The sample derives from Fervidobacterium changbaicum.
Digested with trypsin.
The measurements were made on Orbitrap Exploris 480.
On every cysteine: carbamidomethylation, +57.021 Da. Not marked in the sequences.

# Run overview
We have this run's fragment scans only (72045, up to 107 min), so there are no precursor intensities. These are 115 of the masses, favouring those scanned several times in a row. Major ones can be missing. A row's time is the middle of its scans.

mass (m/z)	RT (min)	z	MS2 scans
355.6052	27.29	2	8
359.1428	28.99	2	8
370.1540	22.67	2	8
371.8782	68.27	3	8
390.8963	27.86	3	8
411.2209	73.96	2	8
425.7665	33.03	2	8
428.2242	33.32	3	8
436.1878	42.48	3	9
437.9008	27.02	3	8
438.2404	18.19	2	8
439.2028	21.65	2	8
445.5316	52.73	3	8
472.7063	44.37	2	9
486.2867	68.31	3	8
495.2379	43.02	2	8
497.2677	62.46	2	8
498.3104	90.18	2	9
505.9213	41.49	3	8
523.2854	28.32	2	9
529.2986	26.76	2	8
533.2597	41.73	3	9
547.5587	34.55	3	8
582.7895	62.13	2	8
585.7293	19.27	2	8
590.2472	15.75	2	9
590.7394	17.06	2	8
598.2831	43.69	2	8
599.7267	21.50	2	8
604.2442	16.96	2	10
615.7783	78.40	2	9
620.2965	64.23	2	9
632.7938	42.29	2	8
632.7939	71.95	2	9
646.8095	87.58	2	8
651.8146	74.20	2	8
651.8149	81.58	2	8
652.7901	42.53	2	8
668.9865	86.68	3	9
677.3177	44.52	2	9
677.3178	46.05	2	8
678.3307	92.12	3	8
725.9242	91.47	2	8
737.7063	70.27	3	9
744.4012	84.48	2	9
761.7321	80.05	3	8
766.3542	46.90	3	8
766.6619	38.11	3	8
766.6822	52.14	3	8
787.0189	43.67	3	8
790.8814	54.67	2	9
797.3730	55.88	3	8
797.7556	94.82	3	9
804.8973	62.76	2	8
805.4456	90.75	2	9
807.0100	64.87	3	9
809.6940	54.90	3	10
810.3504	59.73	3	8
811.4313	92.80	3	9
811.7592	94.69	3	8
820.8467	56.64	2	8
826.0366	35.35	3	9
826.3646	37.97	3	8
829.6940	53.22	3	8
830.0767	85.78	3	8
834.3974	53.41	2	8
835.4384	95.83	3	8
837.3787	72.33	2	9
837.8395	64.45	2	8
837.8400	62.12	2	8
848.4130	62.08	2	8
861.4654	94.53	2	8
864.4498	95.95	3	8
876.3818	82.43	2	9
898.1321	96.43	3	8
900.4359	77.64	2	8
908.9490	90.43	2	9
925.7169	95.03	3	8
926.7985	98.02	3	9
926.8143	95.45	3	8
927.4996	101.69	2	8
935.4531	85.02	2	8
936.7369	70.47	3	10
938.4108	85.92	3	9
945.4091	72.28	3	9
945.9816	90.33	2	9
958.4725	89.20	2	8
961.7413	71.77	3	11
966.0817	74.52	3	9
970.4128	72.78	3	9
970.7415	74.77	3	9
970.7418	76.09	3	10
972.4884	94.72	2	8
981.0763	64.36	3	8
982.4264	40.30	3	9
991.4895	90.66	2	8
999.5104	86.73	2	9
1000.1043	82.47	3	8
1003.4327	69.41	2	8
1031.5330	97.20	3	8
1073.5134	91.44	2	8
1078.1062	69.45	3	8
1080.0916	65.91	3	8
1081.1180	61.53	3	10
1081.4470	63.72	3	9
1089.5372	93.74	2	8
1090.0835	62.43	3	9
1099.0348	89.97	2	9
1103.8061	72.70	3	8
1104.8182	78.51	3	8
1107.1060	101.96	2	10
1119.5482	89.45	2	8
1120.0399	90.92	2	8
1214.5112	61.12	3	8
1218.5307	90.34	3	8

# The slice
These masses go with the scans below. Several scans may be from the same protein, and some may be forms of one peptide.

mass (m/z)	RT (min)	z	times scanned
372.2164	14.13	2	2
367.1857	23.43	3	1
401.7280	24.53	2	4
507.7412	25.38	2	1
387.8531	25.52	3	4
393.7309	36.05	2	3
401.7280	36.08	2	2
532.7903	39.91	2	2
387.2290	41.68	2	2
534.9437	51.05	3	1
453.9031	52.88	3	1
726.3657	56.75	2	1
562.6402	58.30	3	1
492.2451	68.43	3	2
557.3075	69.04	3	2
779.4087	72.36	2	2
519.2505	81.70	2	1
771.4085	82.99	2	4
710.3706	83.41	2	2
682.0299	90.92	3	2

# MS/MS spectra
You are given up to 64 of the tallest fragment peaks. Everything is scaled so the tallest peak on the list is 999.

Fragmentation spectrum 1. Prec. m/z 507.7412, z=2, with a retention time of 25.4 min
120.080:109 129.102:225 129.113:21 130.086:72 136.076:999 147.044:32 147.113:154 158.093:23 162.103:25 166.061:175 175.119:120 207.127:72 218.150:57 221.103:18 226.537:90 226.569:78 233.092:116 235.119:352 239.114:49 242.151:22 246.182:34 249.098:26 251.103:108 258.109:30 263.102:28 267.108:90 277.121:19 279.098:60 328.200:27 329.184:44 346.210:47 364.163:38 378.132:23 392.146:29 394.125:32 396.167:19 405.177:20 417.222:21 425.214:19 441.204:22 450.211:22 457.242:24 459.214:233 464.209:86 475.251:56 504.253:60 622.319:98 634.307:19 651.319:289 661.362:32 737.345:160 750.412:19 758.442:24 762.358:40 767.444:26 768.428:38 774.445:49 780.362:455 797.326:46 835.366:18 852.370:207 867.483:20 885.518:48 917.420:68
Peptide matches:
1) PHEFSGGQR (0.99)
Marked peaks:
m/z 120.080: immonium F
m/z 129.113: immonium R
m/z 158.093: y1-NH3
m/z 175.119: y1
m/z 207.127: a2
m/z 235.119: b2
m/z 364.163: b3
m/z 417.222: y4
m/z 450.211: y8-H2O^2
m/z 459.214: y8^2
m/z 504.253: y5
m/z 651.319: y6
m/z 762.358: y7-H2O
m/z 780.362: y7
m/z 917.420: y8

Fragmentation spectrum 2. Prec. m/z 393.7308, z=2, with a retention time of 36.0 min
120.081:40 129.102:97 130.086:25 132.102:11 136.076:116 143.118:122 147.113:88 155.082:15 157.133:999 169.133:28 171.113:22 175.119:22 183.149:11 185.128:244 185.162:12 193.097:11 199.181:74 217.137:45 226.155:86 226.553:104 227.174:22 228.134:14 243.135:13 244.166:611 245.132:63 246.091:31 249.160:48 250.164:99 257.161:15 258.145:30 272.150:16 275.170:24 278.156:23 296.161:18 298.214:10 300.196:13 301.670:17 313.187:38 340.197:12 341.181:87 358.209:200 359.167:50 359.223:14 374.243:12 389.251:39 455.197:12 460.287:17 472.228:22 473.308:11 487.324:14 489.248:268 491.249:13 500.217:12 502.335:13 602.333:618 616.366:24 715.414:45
Peptide matches:
1) ALLMNPK (0.99)
Marked peaks:
m/z 129.102: y1-H2O
m/z 130.086: y1-NH3
m/z 147.113: y1
m/z 157.133: a2
m/z 185.128: b2
m/z 199.181: int LL-CO
m/z 217.137: int LM-CO
m/z 226.155: y2-H2O
m/z 227.174: int LL
m/z 244.166: y2
m/z 245.132: int LM
m/z 246.091: int MN
m/z 298.214: b3
m/z 301.670: y5^2
m/z 340.197: y3-H2O
m/z 341.181: y3-NH3
m/z 358.209: y3
m/z 489.248: y4
m/z 602.333: y5
m/z 715.414: y6

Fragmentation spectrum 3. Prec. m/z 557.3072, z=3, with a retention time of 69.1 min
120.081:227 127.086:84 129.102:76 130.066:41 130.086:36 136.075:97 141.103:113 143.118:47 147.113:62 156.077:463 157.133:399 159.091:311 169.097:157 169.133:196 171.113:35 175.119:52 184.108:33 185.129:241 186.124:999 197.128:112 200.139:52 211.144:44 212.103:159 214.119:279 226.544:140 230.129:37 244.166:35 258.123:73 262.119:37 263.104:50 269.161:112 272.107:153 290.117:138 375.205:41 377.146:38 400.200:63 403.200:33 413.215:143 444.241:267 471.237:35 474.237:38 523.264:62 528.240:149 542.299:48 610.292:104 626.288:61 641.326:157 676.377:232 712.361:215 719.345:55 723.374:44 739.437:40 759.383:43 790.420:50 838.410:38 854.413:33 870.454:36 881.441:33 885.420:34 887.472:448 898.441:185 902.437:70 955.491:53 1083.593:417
Peptide matches:
1) ALMSAIPVPNPEFRK (0.99)
Marked peaks:
m/z 120.081: immonium F
m/z 129.102: y1-H2O
m/z 130.086: y1-NH3
m/z 147.113: y1
m/z 157.133: a2
m/z 185.129: b2
m/z 272.107: int MSA-H2O
m/z 290.117: int MSA
m/z 375.205: a4
m/z 403.200: b4
m/z 444.241: y7^2
m/z 474.237: b5
m/z 542.299: y9^2
m/z 676.377: y5
m/z 790.420: y6
m/z 870.454: y7-NH3
m/z 887.472: y7
m/z 1083.593: y9

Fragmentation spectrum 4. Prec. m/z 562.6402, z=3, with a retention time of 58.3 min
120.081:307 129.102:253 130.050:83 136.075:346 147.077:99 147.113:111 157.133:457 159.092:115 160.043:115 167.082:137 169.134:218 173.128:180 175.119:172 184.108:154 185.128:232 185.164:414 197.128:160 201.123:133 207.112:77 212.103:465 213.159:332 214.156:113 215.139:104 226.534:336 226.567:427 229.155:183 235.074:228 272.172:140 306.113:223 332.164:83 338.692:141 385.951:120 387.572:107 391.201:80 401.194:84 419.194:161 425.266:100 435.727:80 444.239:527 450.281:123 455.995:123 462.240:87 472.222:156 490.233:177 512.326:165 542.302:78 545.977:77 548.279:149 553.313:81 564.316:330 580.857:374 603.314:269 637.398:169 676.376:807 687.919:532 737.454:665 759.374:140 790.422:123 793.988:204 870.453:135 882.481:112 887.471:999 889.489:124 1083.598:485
Relative to scan 3, the neutral mass is about 16.00 Da heavier. The peaks in common include that scan's b2, y1, y5, y6, y7, y7^2, y9 and y9^2. Shifted by that mass: scan 3's b4 to 419.194, b5 to 490.233.
Peptide matches:
1) ALM(+15.99)SAIPVPNPEFRK (0.99)
Marked peaks:
m/z 120.081: immonium F
m/z 129.102: y1-H2O
m/z 147.113: y1
m/z 157.133: a2
m/z 185.128: b2
m/z 306.113: int M(+15.99)SA
m/z 332.164: b3
m/z 338.692: y5^2
m/z 391.201: a4
m/z 419.194: b4
m/z 435.727: y7-NH3^2
m/z 444.239: y7^2
m/z 450.281: y3
m/z 462.240: a5
m/z 472.222: b5-H2O
m/z 490.233: b5
m/z 542.302: y9^2
m/z 603.314: b6
m/z 676.376: y5
m/z 790.422: y6
m/z 870.453: y7-NH3
m/z 887.471: y7
m/z 1083.598: y9

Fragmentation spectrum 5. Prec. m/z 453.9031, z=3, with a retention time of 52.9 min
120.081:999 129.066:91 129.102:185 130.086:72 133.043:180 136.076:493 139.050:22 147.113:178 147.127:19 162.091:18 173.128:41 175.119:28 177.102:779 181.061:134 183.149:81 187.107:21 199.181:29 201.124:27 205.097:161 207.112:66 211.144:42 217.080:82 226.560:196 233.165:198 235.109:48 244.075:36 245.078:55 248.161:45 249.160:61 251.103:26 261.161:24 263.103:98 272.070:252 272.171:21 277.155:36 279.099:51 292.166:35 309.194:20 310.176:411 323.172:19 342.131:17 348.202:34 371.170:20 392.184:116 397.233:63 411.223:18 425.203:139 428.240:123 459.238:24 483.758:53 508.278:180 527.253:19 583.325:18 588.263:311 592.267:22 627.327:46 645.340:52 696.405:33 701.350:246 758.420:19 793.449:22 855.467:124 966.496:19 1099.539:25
Peptide matches:
1) LFDEPLHPYTK (0.99)
Marked peaks:
m/z 120.081: immonium F
m/z 129.102: y1-H2O
m/z 130.086: y1-NH3
m/z 136.076: immonium Y
m/z 147.113: y1
m/z 233.165: a2
m/z 248.161: y2
m/z 261.161: b2
m/z 323.172: y5^2
m/z 342.131: int DEP
m/z 348.202: int PLH
m/z 411.223: y3
m/z 428.240: y7^2
m/z 483.758: y8-H2O^2
m/z 508.278: y4
m/z 627.327: y5-H2O
m/z 645.340: y5
m/z 758.420: y6
m/z 855.467: y7
m/z 966.496: y8-H2O
m/z 1099.539: y9

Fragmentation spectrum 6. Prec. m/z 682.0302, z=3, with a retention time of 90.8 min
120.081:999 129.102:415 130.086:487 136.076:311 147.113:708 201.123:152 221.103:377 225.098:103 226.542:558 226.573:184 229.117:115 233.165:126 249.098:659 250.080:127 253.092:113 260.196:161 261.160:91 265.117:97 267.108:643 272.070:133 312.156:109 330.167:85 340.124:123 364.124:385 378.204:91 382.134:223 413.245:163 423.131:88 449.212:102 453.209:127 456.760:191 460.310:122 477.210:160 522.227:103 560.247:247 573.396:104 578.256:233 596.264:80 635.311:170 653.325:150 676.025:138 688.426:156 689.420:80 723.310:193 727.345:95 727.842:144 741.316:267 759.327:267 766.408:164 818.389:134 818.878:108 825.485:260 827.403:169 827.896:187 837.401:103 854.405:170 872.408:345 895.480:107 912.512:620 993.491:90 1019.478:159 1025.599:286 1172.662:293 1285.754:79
Peptide matches:
1) EHDLTYLFISHDLSLIK (0.99)
Marked peaks:
m/z 120.081: immonium F
m/z 129.102: y1-H2O
m/z 130.086: y1-NH3
m/z 136.076: immonium Y
m/z 147.113: y1
m/z 201.123: int IS
m/z 225.098: int SH
m/z 229.117: int DL
m/z 233.165: int LF-CO
m/z 249.098: b2-H2O
m/z 253.092: int HD
m/z 260.196: y2
m/z 261.160: int LF
m/z 265.117: int TY
m/z 267.108: b2
m/z 312.156: int DLT-H2O
m/z 330.167: int DLT
m/z 340.124: int SHD
m/z 364.124: b3-H2O
m/z 378.204: int LTY
m/z 382.134: b3
m/z 413.245: y7^2
m/z 453.209: int ISHD
m/z 456.760: y8^2
m/z 460.310: y4
m/z 477.210: b4-H2O
m/z 573.396: y5
m/z 578.256: b5-H2O
m/z 596.264: b5
m/z 676.025: parent-H2O^3
m/z 688.426: y6
m/z 727.345: b12-H2O^2
m/z 727.842: b12-H2O^2 M+1
m/z 741.316: b6-H2O
m/z 759.327: b6
m/z 825.485: y7
m/z 827.403: b14-H2O^2
m/z 854.405: b7-H2O
m/z 872.408: b7
m/z 895.480: y8-NH3
m/z 912.512: y8
m/z 1019.478: b8
m/z 1025.599: y9
m/z 1172.662: y10
m/z 1285.754: y11

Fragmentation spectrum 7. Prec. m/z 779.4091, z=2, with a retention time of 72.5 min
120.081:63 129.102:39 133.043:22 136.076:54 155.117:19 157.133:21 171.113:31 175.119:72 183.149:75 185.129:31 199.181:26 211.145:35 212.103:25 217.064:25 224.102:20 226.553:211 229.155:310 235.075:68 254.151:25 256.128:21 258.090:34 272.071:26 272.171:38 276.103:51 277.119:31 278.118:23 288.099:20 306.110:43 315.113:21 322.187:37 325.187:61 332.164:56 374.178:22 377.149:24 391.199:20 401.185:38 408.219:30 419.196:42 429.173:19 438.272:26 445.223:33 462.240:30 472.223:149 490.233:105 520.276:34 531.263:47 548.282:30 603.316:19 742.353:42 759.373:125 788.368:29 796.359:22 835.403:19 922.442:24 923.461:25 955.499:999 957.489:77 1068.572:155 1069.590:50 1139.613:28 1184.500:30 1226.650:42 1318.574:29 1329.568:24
Against scan 4, this peptide measures about 128.10 Da lighter. Recurring here: scan 4's b2, b3, b4, b5 and b6. Moved by the same mass: that scan's y3 to 322.187 (y2 here), y5 to 548.282 (y4 here), y7 to 759.373 (y6 here), y9 to 955.499 (y8 here).
Peptide matches:
1) ALM(+15.99)SAIPVPNPEFR (0.99)
Marked peaks:
m/z 120.081: immonium F
m/z 157.133: a2
m/z 175.119: y1
m/z 183.149: int IP-CO
m/z 185.129: b2
m/z 211.145: int IP
m/z 212.103: int PN
m/z 217.064: int M(+15.99)S-H2O
m/z 235.075: int M(+15.99)S
m/z 277.119: int EF
m/z 288.099: int M(+15.99)SA-H2O
m/z 306.110: int M(+15.99)SA
m/z 322.187: y2
m/z 332.164: b3
m/z 391.199: a4
m/z 401.185: b4-H2O
m/z 419.196: b4
m/z 462.240: a5
m/z 472.223: b5-H2O
m/z 490.233: b5
m/z 548.282: y4
m/z 603.316: b6
m/z 742.353: y6-NH3
m/z 759.373: y6
m/z 955.499: y8
m/z 1068.572: y9
m/z 1139.613: y10
m/z 1226.650: y11

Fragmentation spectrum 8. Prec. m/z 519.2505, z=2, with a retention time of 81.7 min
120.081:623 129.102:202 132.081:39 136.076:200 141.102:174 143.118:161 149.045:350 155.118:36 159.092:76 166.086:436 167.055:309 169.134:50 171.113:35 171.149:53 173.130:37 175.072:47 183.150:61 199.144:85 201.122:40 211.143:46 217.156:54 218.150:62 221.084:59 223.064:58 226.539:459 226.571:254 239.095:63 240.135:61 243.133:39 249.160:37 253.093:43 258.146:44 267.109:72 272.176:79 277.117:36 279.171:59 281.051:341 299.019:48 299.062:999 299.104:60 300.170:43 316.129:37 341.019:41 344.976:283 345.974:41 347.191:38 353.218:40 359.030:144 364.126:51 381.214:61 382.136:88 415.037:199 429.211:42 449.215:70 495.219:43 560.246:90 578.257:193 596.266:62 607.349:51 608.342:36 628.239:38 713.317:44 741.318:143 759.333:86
Relative to scan 6, this peptide measures about 1006.58 Da lighter. Shared peaks include scan 6's b2, b3, b5 and b6. Moved by the same mass: scan 6's y10 to 166.086 (y1 here), y11 to 279.171 (y2 here).
Peptide matches:
1) EHDLTYLF (0.99)
Marked peaks:
m/z 120.081: immonium F
m/z 136.076: immonium Y
m/z 166.086: y1
m/z 267.109: b2
m/z 279.171: y2
m/z 364.126: b3-H2O
m/z 382.136: b3
m/z 495.219: b4
m/z 578.257: b5-H2O
m/z 596.266: b5
m/z 741.318: b6-H2O
m/z 759.333: b6

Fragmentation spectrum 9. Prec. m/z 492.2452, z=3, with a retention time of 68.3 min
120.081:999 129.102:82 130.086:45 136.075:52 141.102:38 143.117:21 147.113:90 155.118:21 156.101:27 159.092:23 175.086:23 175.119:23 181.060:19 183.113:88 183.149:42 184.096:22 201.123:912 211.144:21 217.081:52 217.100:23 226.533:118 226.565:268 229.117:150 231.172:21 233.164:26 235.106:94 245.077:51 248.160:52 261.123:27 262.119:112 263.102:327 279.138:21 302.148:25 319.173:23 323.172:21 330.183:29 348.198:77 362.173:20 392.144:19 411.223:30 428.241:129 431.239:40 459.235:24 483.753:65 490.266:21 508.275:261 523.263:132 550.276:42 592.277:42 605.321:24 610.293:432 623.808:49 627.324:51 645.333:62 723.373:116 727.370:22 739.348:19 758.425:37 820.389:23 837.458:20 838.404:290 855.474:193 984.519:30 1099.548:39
Relative to scan 5, this peptide measures about 115.03 Da heavier. Recurring here: scan 5's y3, y4, y5, y5^2, y6, y7, y7^2 and y9.
Peptide matches:
1) DLFDEPLHPYTK (0.99)
Marked peaks:
m/z 120.081: immonium F
m/z 129.102: y1-H2O
m/z 130.086: y1-NH3
m/z 136.075: immonium Y
m/z 147.113: y1
m/z 183.149: int PL-CO
m/z 201.123: a2
m/z 211.144: int PL
m/z 217.081: int DE-CO
m/z 229.117: b2
m/z 235.106: int FD-CO
m/z 245.077: int DE
m/z 248.160: y2
m/z 261.123: int PY
m/z 263.102: int FD
m/z 323.172: y5^2
m/z 348.198: a3
m/z 362.173: int PYT
m/z 392.144: int FDE
m/z 411.223: y3
m/z 428.241: y7^2
m/z 483.753: y8-H2O^2
m/z 490.266: y4-H2O
m/z 508.275: y4
m/z 550.276: y9^2
m/z 623.808: y10^2
m/z 627.324: y5-H2O
m/z 645.333: y5
m/z 758.425: y6
m/z 837.458: y7-H2O
m/z 855.474: y7
m/z 984.519: y8
m/z 1099.548: y9

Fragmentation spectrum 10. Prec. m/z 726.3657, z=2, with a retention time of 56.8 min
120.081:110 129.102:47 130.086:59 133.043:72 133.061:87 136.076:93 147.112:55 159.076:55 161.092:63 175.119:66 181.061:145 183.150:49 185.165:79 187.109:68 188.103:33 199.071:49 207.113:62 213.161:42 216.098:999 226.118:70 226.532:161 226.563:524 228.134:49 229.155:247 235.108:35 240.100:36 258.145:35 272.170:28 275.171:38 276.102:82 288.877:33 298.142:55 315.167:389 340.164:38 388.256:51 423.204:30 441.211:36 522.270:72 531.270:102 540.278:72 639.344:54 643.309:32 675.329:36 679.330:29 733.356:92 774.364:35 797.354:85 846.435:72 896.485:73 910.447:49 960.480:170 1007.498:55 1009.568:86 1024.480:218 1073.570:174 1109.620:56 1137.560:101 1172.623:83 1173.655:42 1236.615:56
Peptide matches:
1) SQVINLM(+15.99)M(+15.99)DLQK (0.99)
Marked peaks:
m/z 129.102: y1-H2O
m/z 130.086: y1-NH3
m/z 147.112: y1
m/z 188.103: a2
m/z 199.071: b2-NH3
m/z 216.098: b2
m/z 258.145: y2-NH3
m/z 275.171: y2
m/z 298.142: b3-NH3
m/z 315.167: b3
m/z 388.256: y3
m/z 733.356: y6-CH4SO
m/z 797.354: y6
m/z 846.435: y7-CH4SO
m/z 910.447: y7
m/z 960.480: y8-CH4SO
m/z 1024.480: y8
m/z 1073.570: y9-CH4SO
m/z 1137.560: y9

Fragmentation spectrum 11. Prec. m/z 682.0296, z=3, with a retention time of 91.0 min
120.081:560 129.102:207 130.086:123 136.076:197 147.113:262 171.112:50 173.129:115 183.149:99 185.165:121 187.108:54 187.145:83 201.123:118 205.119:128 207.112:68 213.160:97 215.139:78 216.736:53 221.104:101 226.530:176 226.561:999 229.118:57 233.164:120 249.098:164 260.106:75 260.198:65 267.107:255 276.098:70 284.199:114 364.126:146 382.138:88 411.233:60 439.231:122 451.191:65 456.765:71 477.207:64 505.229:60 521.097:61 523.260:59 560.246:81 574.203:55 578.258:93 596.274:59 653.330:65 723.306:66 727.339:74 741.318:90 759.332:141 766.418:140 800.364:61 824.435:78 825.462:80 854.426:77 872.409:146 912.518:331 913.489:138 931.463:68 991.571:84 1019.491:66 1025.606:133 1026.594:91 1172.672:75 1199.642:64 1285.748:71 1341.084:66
The same precursor as scan 6 and at about the same time. Shared peaks include that scan's b8, y1, y2, y8, y8^2, y9, y10 and y11.
Peptide matches:
1) EHDLTYLFISHDLSLIK (0.99)
Marked peaks:
m/z 120.081: immonium F
m/z 129.102: y1-H2O
m/z 130.086: y1-NH3
m/z 136.076: immonium Y
m/z 147.113: y1
m/z 173.129: int IS-CO
m/z 187.145: y3^2
m/z 201.123: int IS
m/z 215.139: int LT
m/z 229.118: int DL
m/z 249.098: b2-H2O
m/z 260.198: y2
m/z 267.107: b2
m/z 364.126: b3-H2O
m/z 382.138: b3
m/z 456.765: y8^2
m/z 477.207: b4-H2O
m/z 578.258: b5-H2O
m/z 596.274: b5
m/z 727.339: b12-H2O^2
m/z 741.318: b6-H2O
m/z 759.332: b6
m/z 766.418: y13-H2O^2
m/z 872.409: b7
m/z 912.518: y8
m/z 1019.491: b8
m/z 1025.606: y9
m/z 1172.672: y10
m/z 1285.748: y11

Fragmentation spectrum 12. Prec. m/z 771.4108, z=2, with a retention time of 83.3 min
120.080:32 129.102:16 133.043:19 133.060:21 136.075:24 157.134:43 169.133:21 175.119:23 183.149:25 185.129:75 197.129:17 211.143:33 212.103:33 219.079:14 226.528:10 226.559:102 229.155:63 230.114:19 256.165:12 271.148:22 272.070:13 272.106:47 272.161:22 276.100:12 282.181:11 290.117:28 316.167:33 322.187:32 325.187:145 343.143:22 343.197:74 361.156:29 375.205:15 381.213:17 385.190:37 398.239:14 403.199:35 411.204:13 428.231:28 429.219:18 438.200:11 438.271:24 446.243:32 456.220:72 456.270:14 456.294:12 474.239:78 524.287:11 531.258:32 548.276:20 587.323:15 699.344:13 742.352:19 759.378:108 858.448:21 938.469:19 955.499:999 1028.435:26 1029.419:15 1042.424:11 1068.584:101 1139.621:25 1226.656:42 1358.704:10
Compared with scan 7, this peptide measures about 16.00 Da lighter. Recurring here: scan 7's b2, y1, y2, y6, y8, y9, y10 and y11. Moved by the same mass: scan 7's b3 to 316.167, b4 to 403.199, b5 to 474.239, b6 to 587.323.
Peptide matches:
1) ALMSAIPVPNPEFR (0.99)
Marked peaks:
m/z 120.080: immonium F
m/z 157.134: a2
m/z 169.133: int PV-CO
m/z 175.119: y1
m/z 183.149: int IP-CO
m/z 185.129: b2
m/z 197.129: int PV
m/z 211.143: int IP
m/z 212.103: int PN
m/z 219.079: int MS
m/z 272.106: int MSA-H2O
m/z 272.161: int SAI
m/z 282.181: int AIP
m/z 290.117: int MSA
m/z 316.167: b3
m/z 322.187: y2
m/z 375.205: a4
m/z 385.190: b4-H2O
m/z 403.199: b4
m/z 438.200: int PNPE
m/z 446.243: a5
m/z 474.239: b5
m/z 531.258: y4-NH3
m/z 587.323: b6
m/z 742.352: y6-NH3
m/z 759.378: y6
m/z 858.448: y7
m/z 938.469: y8-NH3
m/z 955.499: y8
m/z 1068.584: y9
m/z 1139.621: y10
m/z 1226.656: y11

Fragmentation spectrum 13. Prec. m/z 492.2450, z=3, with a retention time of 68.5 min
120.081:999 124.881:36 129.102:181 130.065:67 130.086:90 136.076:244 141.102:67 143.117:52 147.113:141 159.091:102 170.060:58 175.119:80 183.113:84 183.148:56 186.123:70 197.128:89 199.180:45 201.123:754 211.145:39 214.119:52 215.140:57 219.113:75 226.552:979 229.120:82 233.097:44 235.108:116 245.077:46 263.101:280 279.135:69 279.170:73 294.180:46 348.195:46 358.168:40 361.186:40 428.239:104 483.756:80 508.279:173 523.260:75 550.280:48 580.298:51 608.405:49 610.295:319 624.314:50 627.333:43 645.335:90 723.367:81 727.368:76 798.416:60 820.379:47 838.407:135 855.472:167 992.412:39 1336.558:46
Same precursor as scan 9 and at about the same time. Recurring here: scan 9's b2, y1, y4, y5, y7, y7^2 and y9^2.
Peptide matches:
1) DLFDEPLHPYTK (0.99)
Marked peaks:
m/z 120.081: immonium F
m/z 129.102: y1-H2O
m/z 130.086: y1-NH3
m/z 136.076: immonium Y
m/z 147.113: y1
m/z 183.148: int PL-CO
m/z 201.123: a2
m/z 211.145: int PL
m/z 229.120: b2
m/z 235.108: int FD-CO
m/z 245.077: int DE
m/z 263.101: int FD
m/z 348.195: a3
m/z 428.239: y7^2
m/z 483.756: y8-H2O^2
m/z 508.279: y4
m/z 550.280: y9^2
m/z 627.333: y5-H2O
m/z 645.335: y5
m/z 855.472: y7

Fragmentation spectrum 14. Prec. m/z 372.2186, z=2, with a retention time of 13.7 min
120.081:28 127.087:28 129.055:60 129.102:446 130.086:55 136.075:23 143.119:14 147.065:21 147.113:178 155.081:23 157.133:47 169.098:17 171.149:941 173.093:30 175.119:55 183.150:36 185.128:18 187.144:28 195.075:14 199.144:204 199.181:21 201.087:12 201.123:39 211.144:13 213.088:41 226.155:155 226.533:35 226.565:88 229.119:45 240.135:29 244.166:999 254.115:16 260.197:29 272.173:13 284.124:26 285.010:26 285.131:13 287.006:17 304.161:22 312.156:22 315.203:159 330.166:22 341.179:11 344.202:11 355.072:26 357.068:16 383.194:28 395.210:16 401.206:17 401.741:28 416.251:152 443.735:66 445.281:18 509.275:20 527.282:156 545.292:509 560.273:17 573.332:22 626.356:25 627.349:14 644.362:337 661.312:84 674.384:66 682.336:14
Peptide matches:
1) VVETAPK (0.99)
Marked peaks:
m/z 129.102: y1-H2O
m/z 130.086: y1-NH3
m/z 147.113: y1
m/z 155.081: int TA-H2O
m/z 169.098: int AP
m/z 171.149: a2
m/z 173.093: int TA
m/z 199.144: b2
m/z 201.123: int VE-CO
m/z 226.155: y2-H2O
m/z 229.119: int VE
m/z 244.166: y2
m/z 312.156: int VET-H2O
m/z 315.203: y3
m/z 330.166: int VET
m/z 401.206: int VETA
m/z 416.251: y4
m/z 527.282: y5-H2O
m/z 545.292: y5
m/z 626.356: y6-H2O
m/z 644.362: y6

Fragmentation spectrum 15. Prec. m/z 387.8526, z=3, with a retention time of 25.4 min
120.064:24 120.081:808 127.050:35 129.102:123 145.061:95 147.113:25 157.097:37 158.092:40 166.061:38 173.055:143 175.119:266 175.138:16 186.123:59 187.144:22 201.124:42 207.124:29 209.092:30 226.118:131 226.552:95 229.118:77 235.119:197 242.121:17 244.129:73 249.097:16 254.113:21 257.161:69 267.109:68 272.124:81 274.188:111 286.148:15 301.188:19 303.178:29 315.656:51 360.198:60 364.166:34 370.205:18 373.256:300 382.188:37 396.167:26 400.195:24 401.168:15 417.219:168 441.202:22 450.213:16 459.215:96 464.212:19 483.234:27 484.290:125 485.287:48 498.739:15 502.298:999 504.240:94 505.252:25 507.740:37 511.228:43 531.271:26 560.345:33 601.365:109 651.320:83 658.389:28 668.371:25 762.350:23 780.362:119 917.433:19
Against scan 1, this peptide measures about 147.07 Da heavier. Shared peaks include scan 1's y1, y4, y6, y7 and y8^2. Shifted by that mass: scan 1's b2 to 382.188 (b3 here), b3 to 511.228 (b4 here).
Peptide matches:
1) FPHEFSGGQR (0.99)
Marked peaks:
m/z 120.081: immonium F
m/z 158.092: y1-NH3
m/z 175.119: y1
m/z 286.148: y2-NH3
m/z 303.178: y2
m/z 360.198: y3
m/z 364.166: b6-H2O^2
m/z 382.188: b3
m/z 400.195: y4-NH3
m/z 417.219: y4
m/z 450.213: y8-H2O^2
m/z 459.215: y8^2
m/z 483.234: a4
m/z 498.739: y9-H2O^2
m/z 507.740: y9^2
m/z 511.228: b4
m/z 651.320: y6
m/z 762.350: y7-H2O
m/z 780.362: y7
Likely interfering peptide: DGVEVVR [z=2] - b2 173.055, b3 272.124, y2 274.188, y3 373.256, b4 401.168, y4 502.298, y5 601.365, y6 658.389

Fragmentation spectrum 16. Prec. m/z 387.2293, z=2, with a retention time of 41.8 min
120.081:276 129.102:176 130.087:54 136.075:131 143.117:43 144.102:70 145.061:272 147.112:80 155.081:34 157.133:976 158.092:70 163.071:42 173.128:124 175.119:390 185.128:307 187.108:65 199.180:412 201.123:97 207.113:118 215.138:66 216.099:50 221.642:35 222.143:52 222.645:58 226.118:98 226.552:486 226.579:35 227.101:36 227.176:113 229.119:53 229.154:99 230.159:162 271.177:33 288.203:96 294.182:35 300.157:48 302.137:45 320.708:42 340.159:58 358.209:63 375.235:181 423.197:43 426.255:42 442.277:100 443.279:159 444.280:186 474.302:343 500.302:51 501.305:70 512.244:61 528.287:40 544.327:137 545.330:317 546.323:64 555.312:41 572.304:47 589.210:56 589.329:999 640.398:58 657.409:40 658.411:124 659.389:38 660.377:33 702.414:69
Peptide matches:
1) ALDVSIR (0.99)
Marked peaks:
m/z 157.133: a2
m/z 158.092: y1-NH3
m/z 173.128: int SI-CO
m/z 175.119: y1
m/z 185.128: b2
m/z 187.108: int VS
m/z 201.123: int SI
m/z 229.119: int LD
m/z 271.177: y2-NH3
m/z 288.203: y2
m/z 300.157: b3
m/z 302.137: int DVS
m/z 358.209: y3-NH3
m/z 375.235: y3
m/z 474.302: y4
m/z 572.304: y5-NH3
m/z 589.329: y5
m/z 702.414: y6

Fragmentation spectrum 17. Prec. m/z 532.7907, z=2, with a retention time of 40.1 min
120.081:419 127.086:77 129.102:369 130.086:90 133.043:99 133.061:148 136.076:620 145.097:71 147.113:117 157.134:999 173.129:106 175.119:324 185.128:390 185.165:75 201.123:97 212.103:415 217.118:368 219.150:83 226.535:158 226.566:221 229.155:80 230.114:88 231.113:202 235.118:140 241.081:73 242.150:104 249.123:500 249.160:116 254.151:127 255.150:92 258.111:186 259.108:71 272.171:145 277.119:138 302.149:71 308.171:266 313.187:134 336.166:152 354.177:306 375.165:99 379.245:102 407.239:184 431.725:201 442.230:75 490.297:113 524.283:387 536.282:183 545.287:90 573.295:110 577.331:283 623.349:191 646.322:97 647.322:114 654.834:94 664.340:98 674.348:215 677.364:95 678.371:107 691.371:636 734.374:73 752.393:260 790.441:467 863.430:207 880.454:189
Peptide matches:
1) ALQEVGIHPT (0.99)
Marked peaks:
m/z 157.134: a2
m/z 185.128: b2
m/z 217.118: y2
m/z 308.171: int GIH
m/z 313.187: b3
m/z 336.166: y3-H2O
m/z 354.177: y3
m/z 407.239: int VGIH
m/z 431.725: y8-H2O^2
m/z 442.230: b4
m/z 524.283: y5
m/z 623.349: y6
m/z 752.393: y7
m/z 863.430: y8-NH3
m/z 880.454: y8

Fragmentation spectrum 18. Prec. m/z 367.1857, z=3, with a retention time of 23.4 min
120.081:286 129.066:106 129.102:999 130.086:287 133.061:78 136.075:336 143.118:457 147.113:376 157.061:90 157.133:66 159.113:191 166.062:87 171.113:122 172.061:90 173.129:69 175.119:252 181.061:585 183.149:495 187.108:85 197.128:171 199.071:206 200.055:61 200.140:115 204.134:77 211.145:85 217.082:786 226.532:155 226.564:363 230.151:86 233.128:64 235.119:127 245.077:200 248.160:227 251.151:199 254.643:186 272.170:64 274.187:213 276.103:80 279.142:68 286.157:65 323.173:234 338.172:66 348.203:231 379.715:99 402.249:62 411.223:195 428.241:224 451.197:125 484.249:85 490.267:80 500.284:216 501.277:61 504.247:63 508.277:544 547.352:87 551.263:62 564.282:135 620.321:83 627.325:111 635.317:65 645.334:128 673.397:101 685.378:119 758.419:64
Relative to scan 5, this peptide measures about 260.15 Da lighter. The peaks in common include that scan's y1, y2, y3, y4, y5, y5^2, y6 and y7^2.
Peptide matches:
1) DEPLHPYTK (0.99)
Marked peaks:
m/z 129.102: y1-H2O
m/z 130.086: y1-NH3
m/z 136.075: immonium Y
m/z 147.113: y1
m/z 217.082: a2
m/z 230.151: y2-H2O
m/z 245.077: b2
m/z 248.160: y2
m/z 254.643: y4^2
m/z 323.173: y5^2
m/z 348.203: int PLH
m/z 379.715: y6^2
m/z 411.223: y3
m/z 428.241: y7^2
m/z 484.249: y8-NH3^2
m/z 490.267: y4-H2O
m/z 508.277: y4
m/z 627.325: y5-H2O
m/z 645.334: y5
m/z 758.419: y6

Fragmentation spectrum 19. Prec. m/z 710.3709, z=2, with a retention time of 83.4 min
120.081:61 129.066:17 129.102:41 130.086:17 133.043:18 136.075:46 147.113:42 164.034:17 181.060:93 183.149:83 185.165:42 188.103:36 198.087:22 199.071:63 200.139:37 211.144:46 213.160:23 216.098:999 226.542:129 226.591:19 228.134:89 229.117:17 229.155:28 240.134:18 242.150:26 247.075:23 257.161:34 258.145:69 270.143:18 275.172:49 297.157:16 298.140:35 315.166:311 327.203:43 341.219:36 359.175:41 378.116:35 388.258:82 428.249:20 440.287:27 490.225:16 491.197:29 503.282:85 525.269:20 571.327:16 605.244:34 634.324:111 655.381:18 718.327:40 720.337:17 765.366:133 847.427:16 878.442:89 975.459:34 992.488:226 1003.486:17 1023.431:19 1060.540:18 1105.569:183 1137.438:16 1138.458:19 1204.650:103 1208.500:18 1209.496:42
Relative to scan 10, this peptide measures about 31.99 Da lighter. The peaks in common include scan 10's b2, b3, y1, y2 and y3. Moved by the same mass: scan 10's y6 to 765.366, y7 to 878.442, y8 to 992.488, y9 to 1105.569.
Peptide matches:
1) SQVINLMMDLQK (0.99)
Marked peaks:
m/z 129.102: y1-H2O
m/z 130.086: y1-NH3
m/z 147.113: y1
m/z 185.165: int VI-CO
m/z 188.103: a2
m/z 198.087: b2-H2O
m/z 199.071: b2-NH3
m/z 200.139: int QV-CO
m/z 213.160: int VI
m/z 216.098: b2
m/z 228.134: int QV
m/z 229.117: int DL
m/z 242.150: int LQ
m/z 247.075: int MD
m/z 257.161: y2-H2O
m/z 258.145: y2-NH3
m/z 275.172: y2
m/z 297.157: b3-H2O
m/z 298.140: b3-NH3
m/z 315.166: b3
m/z 327.203: int VIN
m/z 341.219: int QVI
m/z 359.175: int NLM
m/z 378.116: int MMD
m/z 388.258: y3
m/z 428.249: b4
m/z 440.287: int VINL
m/z 491.197: int LMMD
m/z 503.282: y4
m/z 525.269: b5-NH3
m/z 634.324: y5
m/z 655.381: b6
m/z 765.366: y6
m/z 878.442: y7
m/z 975.459: y8-NH3
m/z 992.488: y8
m/z 1105.569: y9
m/z 1204.650: y10

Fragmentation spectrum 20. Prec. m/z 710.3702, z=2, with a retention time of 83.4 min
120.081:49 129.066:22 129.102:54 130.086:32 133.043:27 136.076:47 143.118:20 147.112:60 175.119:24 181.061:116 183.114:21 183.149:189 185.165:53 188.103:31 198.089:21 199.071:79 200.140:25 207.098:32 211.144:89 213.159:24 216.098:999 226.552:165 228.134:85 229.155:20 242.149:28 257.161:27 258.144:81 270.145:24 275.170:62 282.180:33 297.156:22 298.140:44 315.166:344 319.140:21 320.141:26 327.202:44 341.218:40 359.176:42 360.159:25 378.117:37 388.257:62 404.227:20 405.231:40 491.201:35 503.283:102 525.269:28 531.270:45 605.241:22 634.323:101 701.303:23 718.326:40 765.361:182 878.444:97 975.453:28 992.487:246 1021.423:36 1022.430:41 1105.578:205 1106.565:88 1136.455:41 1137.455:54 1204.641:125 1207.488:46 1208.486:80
Same precursor as scan 19 and at about the same time. Recurring here: that scan's y3, y4, y5, y6, y7, y8, y9 and y10.
Peptide matches:
1) SQVINLMMDLQK (0.99)
Marked peaks:
m/z 129.102: y1-H2O
m/z 130.086: y1-NH3
m/z 147.112: y1
m/z 185.165: int VI-CO
m/z 188.103: a2
m/z 198.089: b2-H2O
m/z 199.071: b2-NH3
m/z 200.140: int QV-CO
m/z 213.159: int VI
m/z 216.098: b2
m/z 228.134: int QV
m/z 242.149: int LQ
m/z 257.161: y2-H2O
m/z 258.144: y2-NH3
m/z 275.170: y2
m/z 297.156: b3-H2O
m/z 298.140: b3-NH3
m/z 315.166: b3
m/z 327.202: int VIN
m/z 341.218: int QVI
m/z 359.176: int NLM
m/z 360.159: int MDL
m/z 378.117: int MMD
m/z 388.257: y3
m/z 491.201: int LMMD
m/z 503.283: y4
m/z 525.269: b5-NH3
m/z 634.323: y5
m/z 765.361: y6
m/z 878.444: y7
m/z 975.453: y8-NH3
m/z 992.487: y8
m/z 1105.578: y9
m/z 1204.641: y10

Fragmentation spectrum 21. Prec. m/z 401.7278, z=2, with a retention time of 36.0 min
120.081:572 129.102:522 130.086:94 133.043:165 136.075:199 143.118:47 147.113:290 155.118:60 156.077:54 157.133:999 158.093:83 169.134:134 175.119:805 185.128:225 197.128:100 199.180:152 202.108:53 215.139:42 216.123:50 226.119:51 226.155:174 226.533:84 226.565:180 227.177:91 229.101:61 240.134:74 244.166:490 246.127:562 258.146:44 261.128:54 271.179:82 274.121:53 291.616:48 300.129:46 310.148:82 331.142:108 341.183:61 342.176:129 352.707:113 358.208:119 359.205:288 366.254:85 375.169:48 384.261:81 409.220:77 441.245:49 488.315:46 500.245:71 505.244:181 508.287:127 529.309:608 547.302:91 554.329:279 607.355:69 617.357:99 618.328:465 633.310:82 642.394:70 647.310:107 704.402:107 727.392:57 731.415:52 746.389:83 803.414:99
Compared with scan 2, this peptide measures about 15.99 Da heavier. Recurring here: that scan's b2, y1, y2 and y3. Shifted by that mass: scan 2's y4 to 505.244, y5 to 618.328, y6 to 731.415.
Peptide matches:
1) ALLM(+15.99)NPK (0.99)
Marked peaks:
m/z 129.102: y1-H2O
m/z 130.086: y1-NH3
m/z 147.113: y1
m/z 157.133: a2
m/z 185.128: b2
m/z 226.155: y2-H2O
m/z 244.166: y2
m/z 341.183: y3-NH3
m/z 358.208: y3
m/z 375.169: int LM(+15.99)N
m/z 441.245: y4-CH4SO
m/z 505.244: y4
m/z 554.329: y5-CH4SO
m/z 618.328: y5
m/z 731.415: y6

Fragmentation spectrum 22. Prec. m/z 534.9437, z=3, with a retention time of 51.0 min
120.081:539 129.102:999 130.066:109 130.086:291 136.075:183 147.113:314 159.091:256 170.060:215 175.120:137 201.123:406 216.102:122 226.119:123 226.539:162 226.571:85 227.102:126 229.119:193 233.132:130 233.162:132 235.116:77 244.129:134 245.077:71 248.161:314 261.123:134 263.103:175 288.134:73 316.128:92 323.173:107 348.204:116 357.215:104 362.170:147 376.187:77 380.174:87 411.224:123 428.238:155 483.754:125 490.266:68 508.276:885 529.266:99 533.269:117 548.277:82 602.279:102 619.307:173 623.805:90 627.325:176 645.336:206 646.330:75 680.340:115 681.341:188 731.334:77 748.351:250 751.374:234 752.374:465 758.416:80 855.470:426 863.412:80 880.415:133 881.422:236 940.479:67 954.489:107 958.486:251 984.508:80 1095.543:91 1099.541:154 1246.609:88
Compared with scan 9, this peptide measures about 128.10 Da heavier. The peaks in common include that scan's y5, y5^2, y6, y7, y7^2, y8, y9 and y10^2. Moved by the same mass: scan 9's b2 to 357.215 (b3 here).
Peptide matches:
1) KDLFDEPLHPYTK (0.99)
Marked peaks:
m/z 120.081: immonium F
m/z 129.102: y1-H2O
m/z 130.086: y1-NH3
m/z 136.075: immonium Y
m/z 147.113: y1
m/z 201.123: int DL-CO
m/z 226.119: b2-H2O
m/z 227.102: b2-NH3
m/z 229.119: int DL
m/z 244.129: b2
m/z 245.077: int DE
m/z 248.161: y2
m/z 261.123: int PY
m/z 263.103: int FD
m/z 323.173: y5^2
m/z 348.204: int PLH
m/z 357.215: b3
m/z 362.170: int PYT
m/z 376.187: int DLF
m/z 411.224: y3
m/z 428.238: y7^2
m/z 483.754: y8-H2O^2
m/z 490.266: y4-H2O
m/z 508.276: y4
m/z 529.266: parent-NH3^3
m/z 548.277: b9^2
m/z 602.279: b5-NH3
m/z 619.307: b5
m/z 623.805: y10^2
m/z 627.325: y5-H2O
m/z 645.336: y5
m/z 748.351: b6
m/z 758.416: y6
m/z 855.470: y7
m/z 940.479: b8-H2O
m/z 958.486: b8
m/z 984.508: y8
m/z 1095.543: b9
m/z 1099.541: y9
m/z 1246.609: y10

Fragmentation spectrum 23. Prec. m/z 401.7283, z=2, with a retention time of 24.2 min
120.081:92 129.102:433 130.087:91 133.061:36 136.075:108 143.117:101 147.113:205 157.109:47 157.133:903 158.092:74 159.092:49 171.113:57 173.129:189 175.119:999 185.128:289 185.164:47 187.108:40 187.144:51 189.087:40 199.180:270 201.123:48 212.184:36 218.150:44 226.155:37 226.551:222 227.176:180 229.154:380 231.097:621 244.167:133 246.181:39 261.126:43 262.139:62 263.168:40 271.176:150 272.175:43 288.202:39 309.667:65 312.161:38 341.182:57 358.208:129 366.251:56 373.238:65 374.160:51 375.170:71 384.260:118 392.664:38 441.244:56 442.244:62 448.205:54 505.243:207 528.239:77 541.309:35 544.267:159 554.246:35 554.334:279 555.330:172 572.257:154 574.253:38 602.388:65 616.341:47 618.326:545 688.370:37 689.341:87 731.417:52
The same precursor as scan 21, but 12 min earlier. The peaks in common include scan 21's b2, y1, y2, y3, y4, y5 and y6.
Peptide matches:
1) ALLM(+15.99)NPK (0.99)
Marked peaks:
m/z 129.102: y1-H2O
m/z 130.087: y1-NH3
m/z 147.113: y1
m/z 157.133: a2
m/z 185.128: b2
m/z 226.155: y2-H2O
m/z 244.167: y2
m/z 309.667: y5^2
m/z 341.182: y3-NH3
m/z 358.208: y3
m/z 375.170: int LM(+15.99)N
m/z 441.244: y4-CH4SO
m/z 505.243: y4
m/z 618.326: y5
m/z 731.417: y6

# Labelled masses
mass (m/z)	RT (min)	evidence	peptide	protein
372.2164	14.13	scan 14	VVETAPK	Peptide ABC transporter ATP-binding protein (A0ABX5QU85)
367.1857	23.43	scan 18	DEPLHPYTK	Peptide ABC transporter ATP-binding protein (A0ABX5QU85)
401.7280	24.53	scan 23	ALLM(+15.99)NPK	Peptide ABC transporter ATP-binding protein (A0ABX5QU85)
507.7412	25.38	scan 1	PHEFSGGQR	Peptide ABC transporter ATP-binding protein (A0ABX5QU85)
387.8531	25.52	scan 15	FPHEFSGGQR	Peptide ABC transporter ATP-binding protein (A0ABX5QU85)
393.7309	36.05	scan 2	ALLMNPK	Peptide ABC transporter ATP-binding protein (A0ABX5QU85)
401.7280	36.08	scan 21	ALLM(+15.99)NPK	Peptide ABC transporter ATP-binding protein (A0ABX5QU85)
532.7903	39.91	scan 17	ALQEVGIHPT	Peptide ABC transporter ATP-binding protein (A0ABX5QU85)
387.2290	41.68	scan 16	ALDVSIR	Peptide ABC transporter ATP-binding protein (A0ABX5QU85)
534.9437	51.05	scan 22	KDLFDEPLHPYTK	Peptide ABC transporter ATP-binding protein (A0ABX5QU85)
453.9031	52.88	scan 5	LFDEPLHPYTK	Peptide ABC transporter ATP-binding protein (A0ABX5QU85)
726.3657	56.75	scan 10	SQVINLM(+15.99)M(+15.99)DLQK	Peptide ABC transporter ATP-binding protein (A0ABX5QU85)
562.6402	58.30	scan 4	ALM(+15.99)SAIPVPNPEFRK	Peptide ABC transporter ATP-binding protein (A0ABX5QU85)
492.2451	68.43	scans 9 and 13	DLFDEPLHPYTK	Peptide ABC transporter ATP-binding protein (A0ABX5QU85)
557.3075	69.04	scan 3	ALMSAIPVPNPEFRK	Peptide ABC transporter ATP-binding protein (A0ABX5QU85)
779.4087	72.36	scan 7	ALM(+15.99)SAIPVPNPEFR	Peptide ABC transporter ATP-binding protein (A0ABX5QU85)
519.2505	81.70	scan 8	EHDLTYLF	Peptide ABC transporter ATP-binding protein (A0ABX5QU85)
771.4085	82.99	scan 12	ALMSAIPVPNPEFR	Peptide ABC transporter ATP-binding protein (A0ABX5QU85)
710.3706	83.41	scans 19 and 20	SQVINLMMDLQK	Peptide ABC transporter ATP-binding protein (A0ABX5QU85)
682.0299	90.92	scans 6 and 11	EHDLTYLFISHDLSLIK	Peptide ABC transporter ATP-binding protein (A0ABX5QU85)

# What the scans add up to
- Scans 1, 2, 3, 4, 5, 6, 7, 8, 9, 10, 11, 12, 13, 14, 15, 16, 17, 18, 19, 20, 21, 22 and 23: 15 peptides of Peptide ABC transporter ATP-binding protein (CBS1_10015, A0ABX5QU85). These scans cover residues 208-217, 222-231, 239-245, 255-290 and 304-338 of its 394 residues.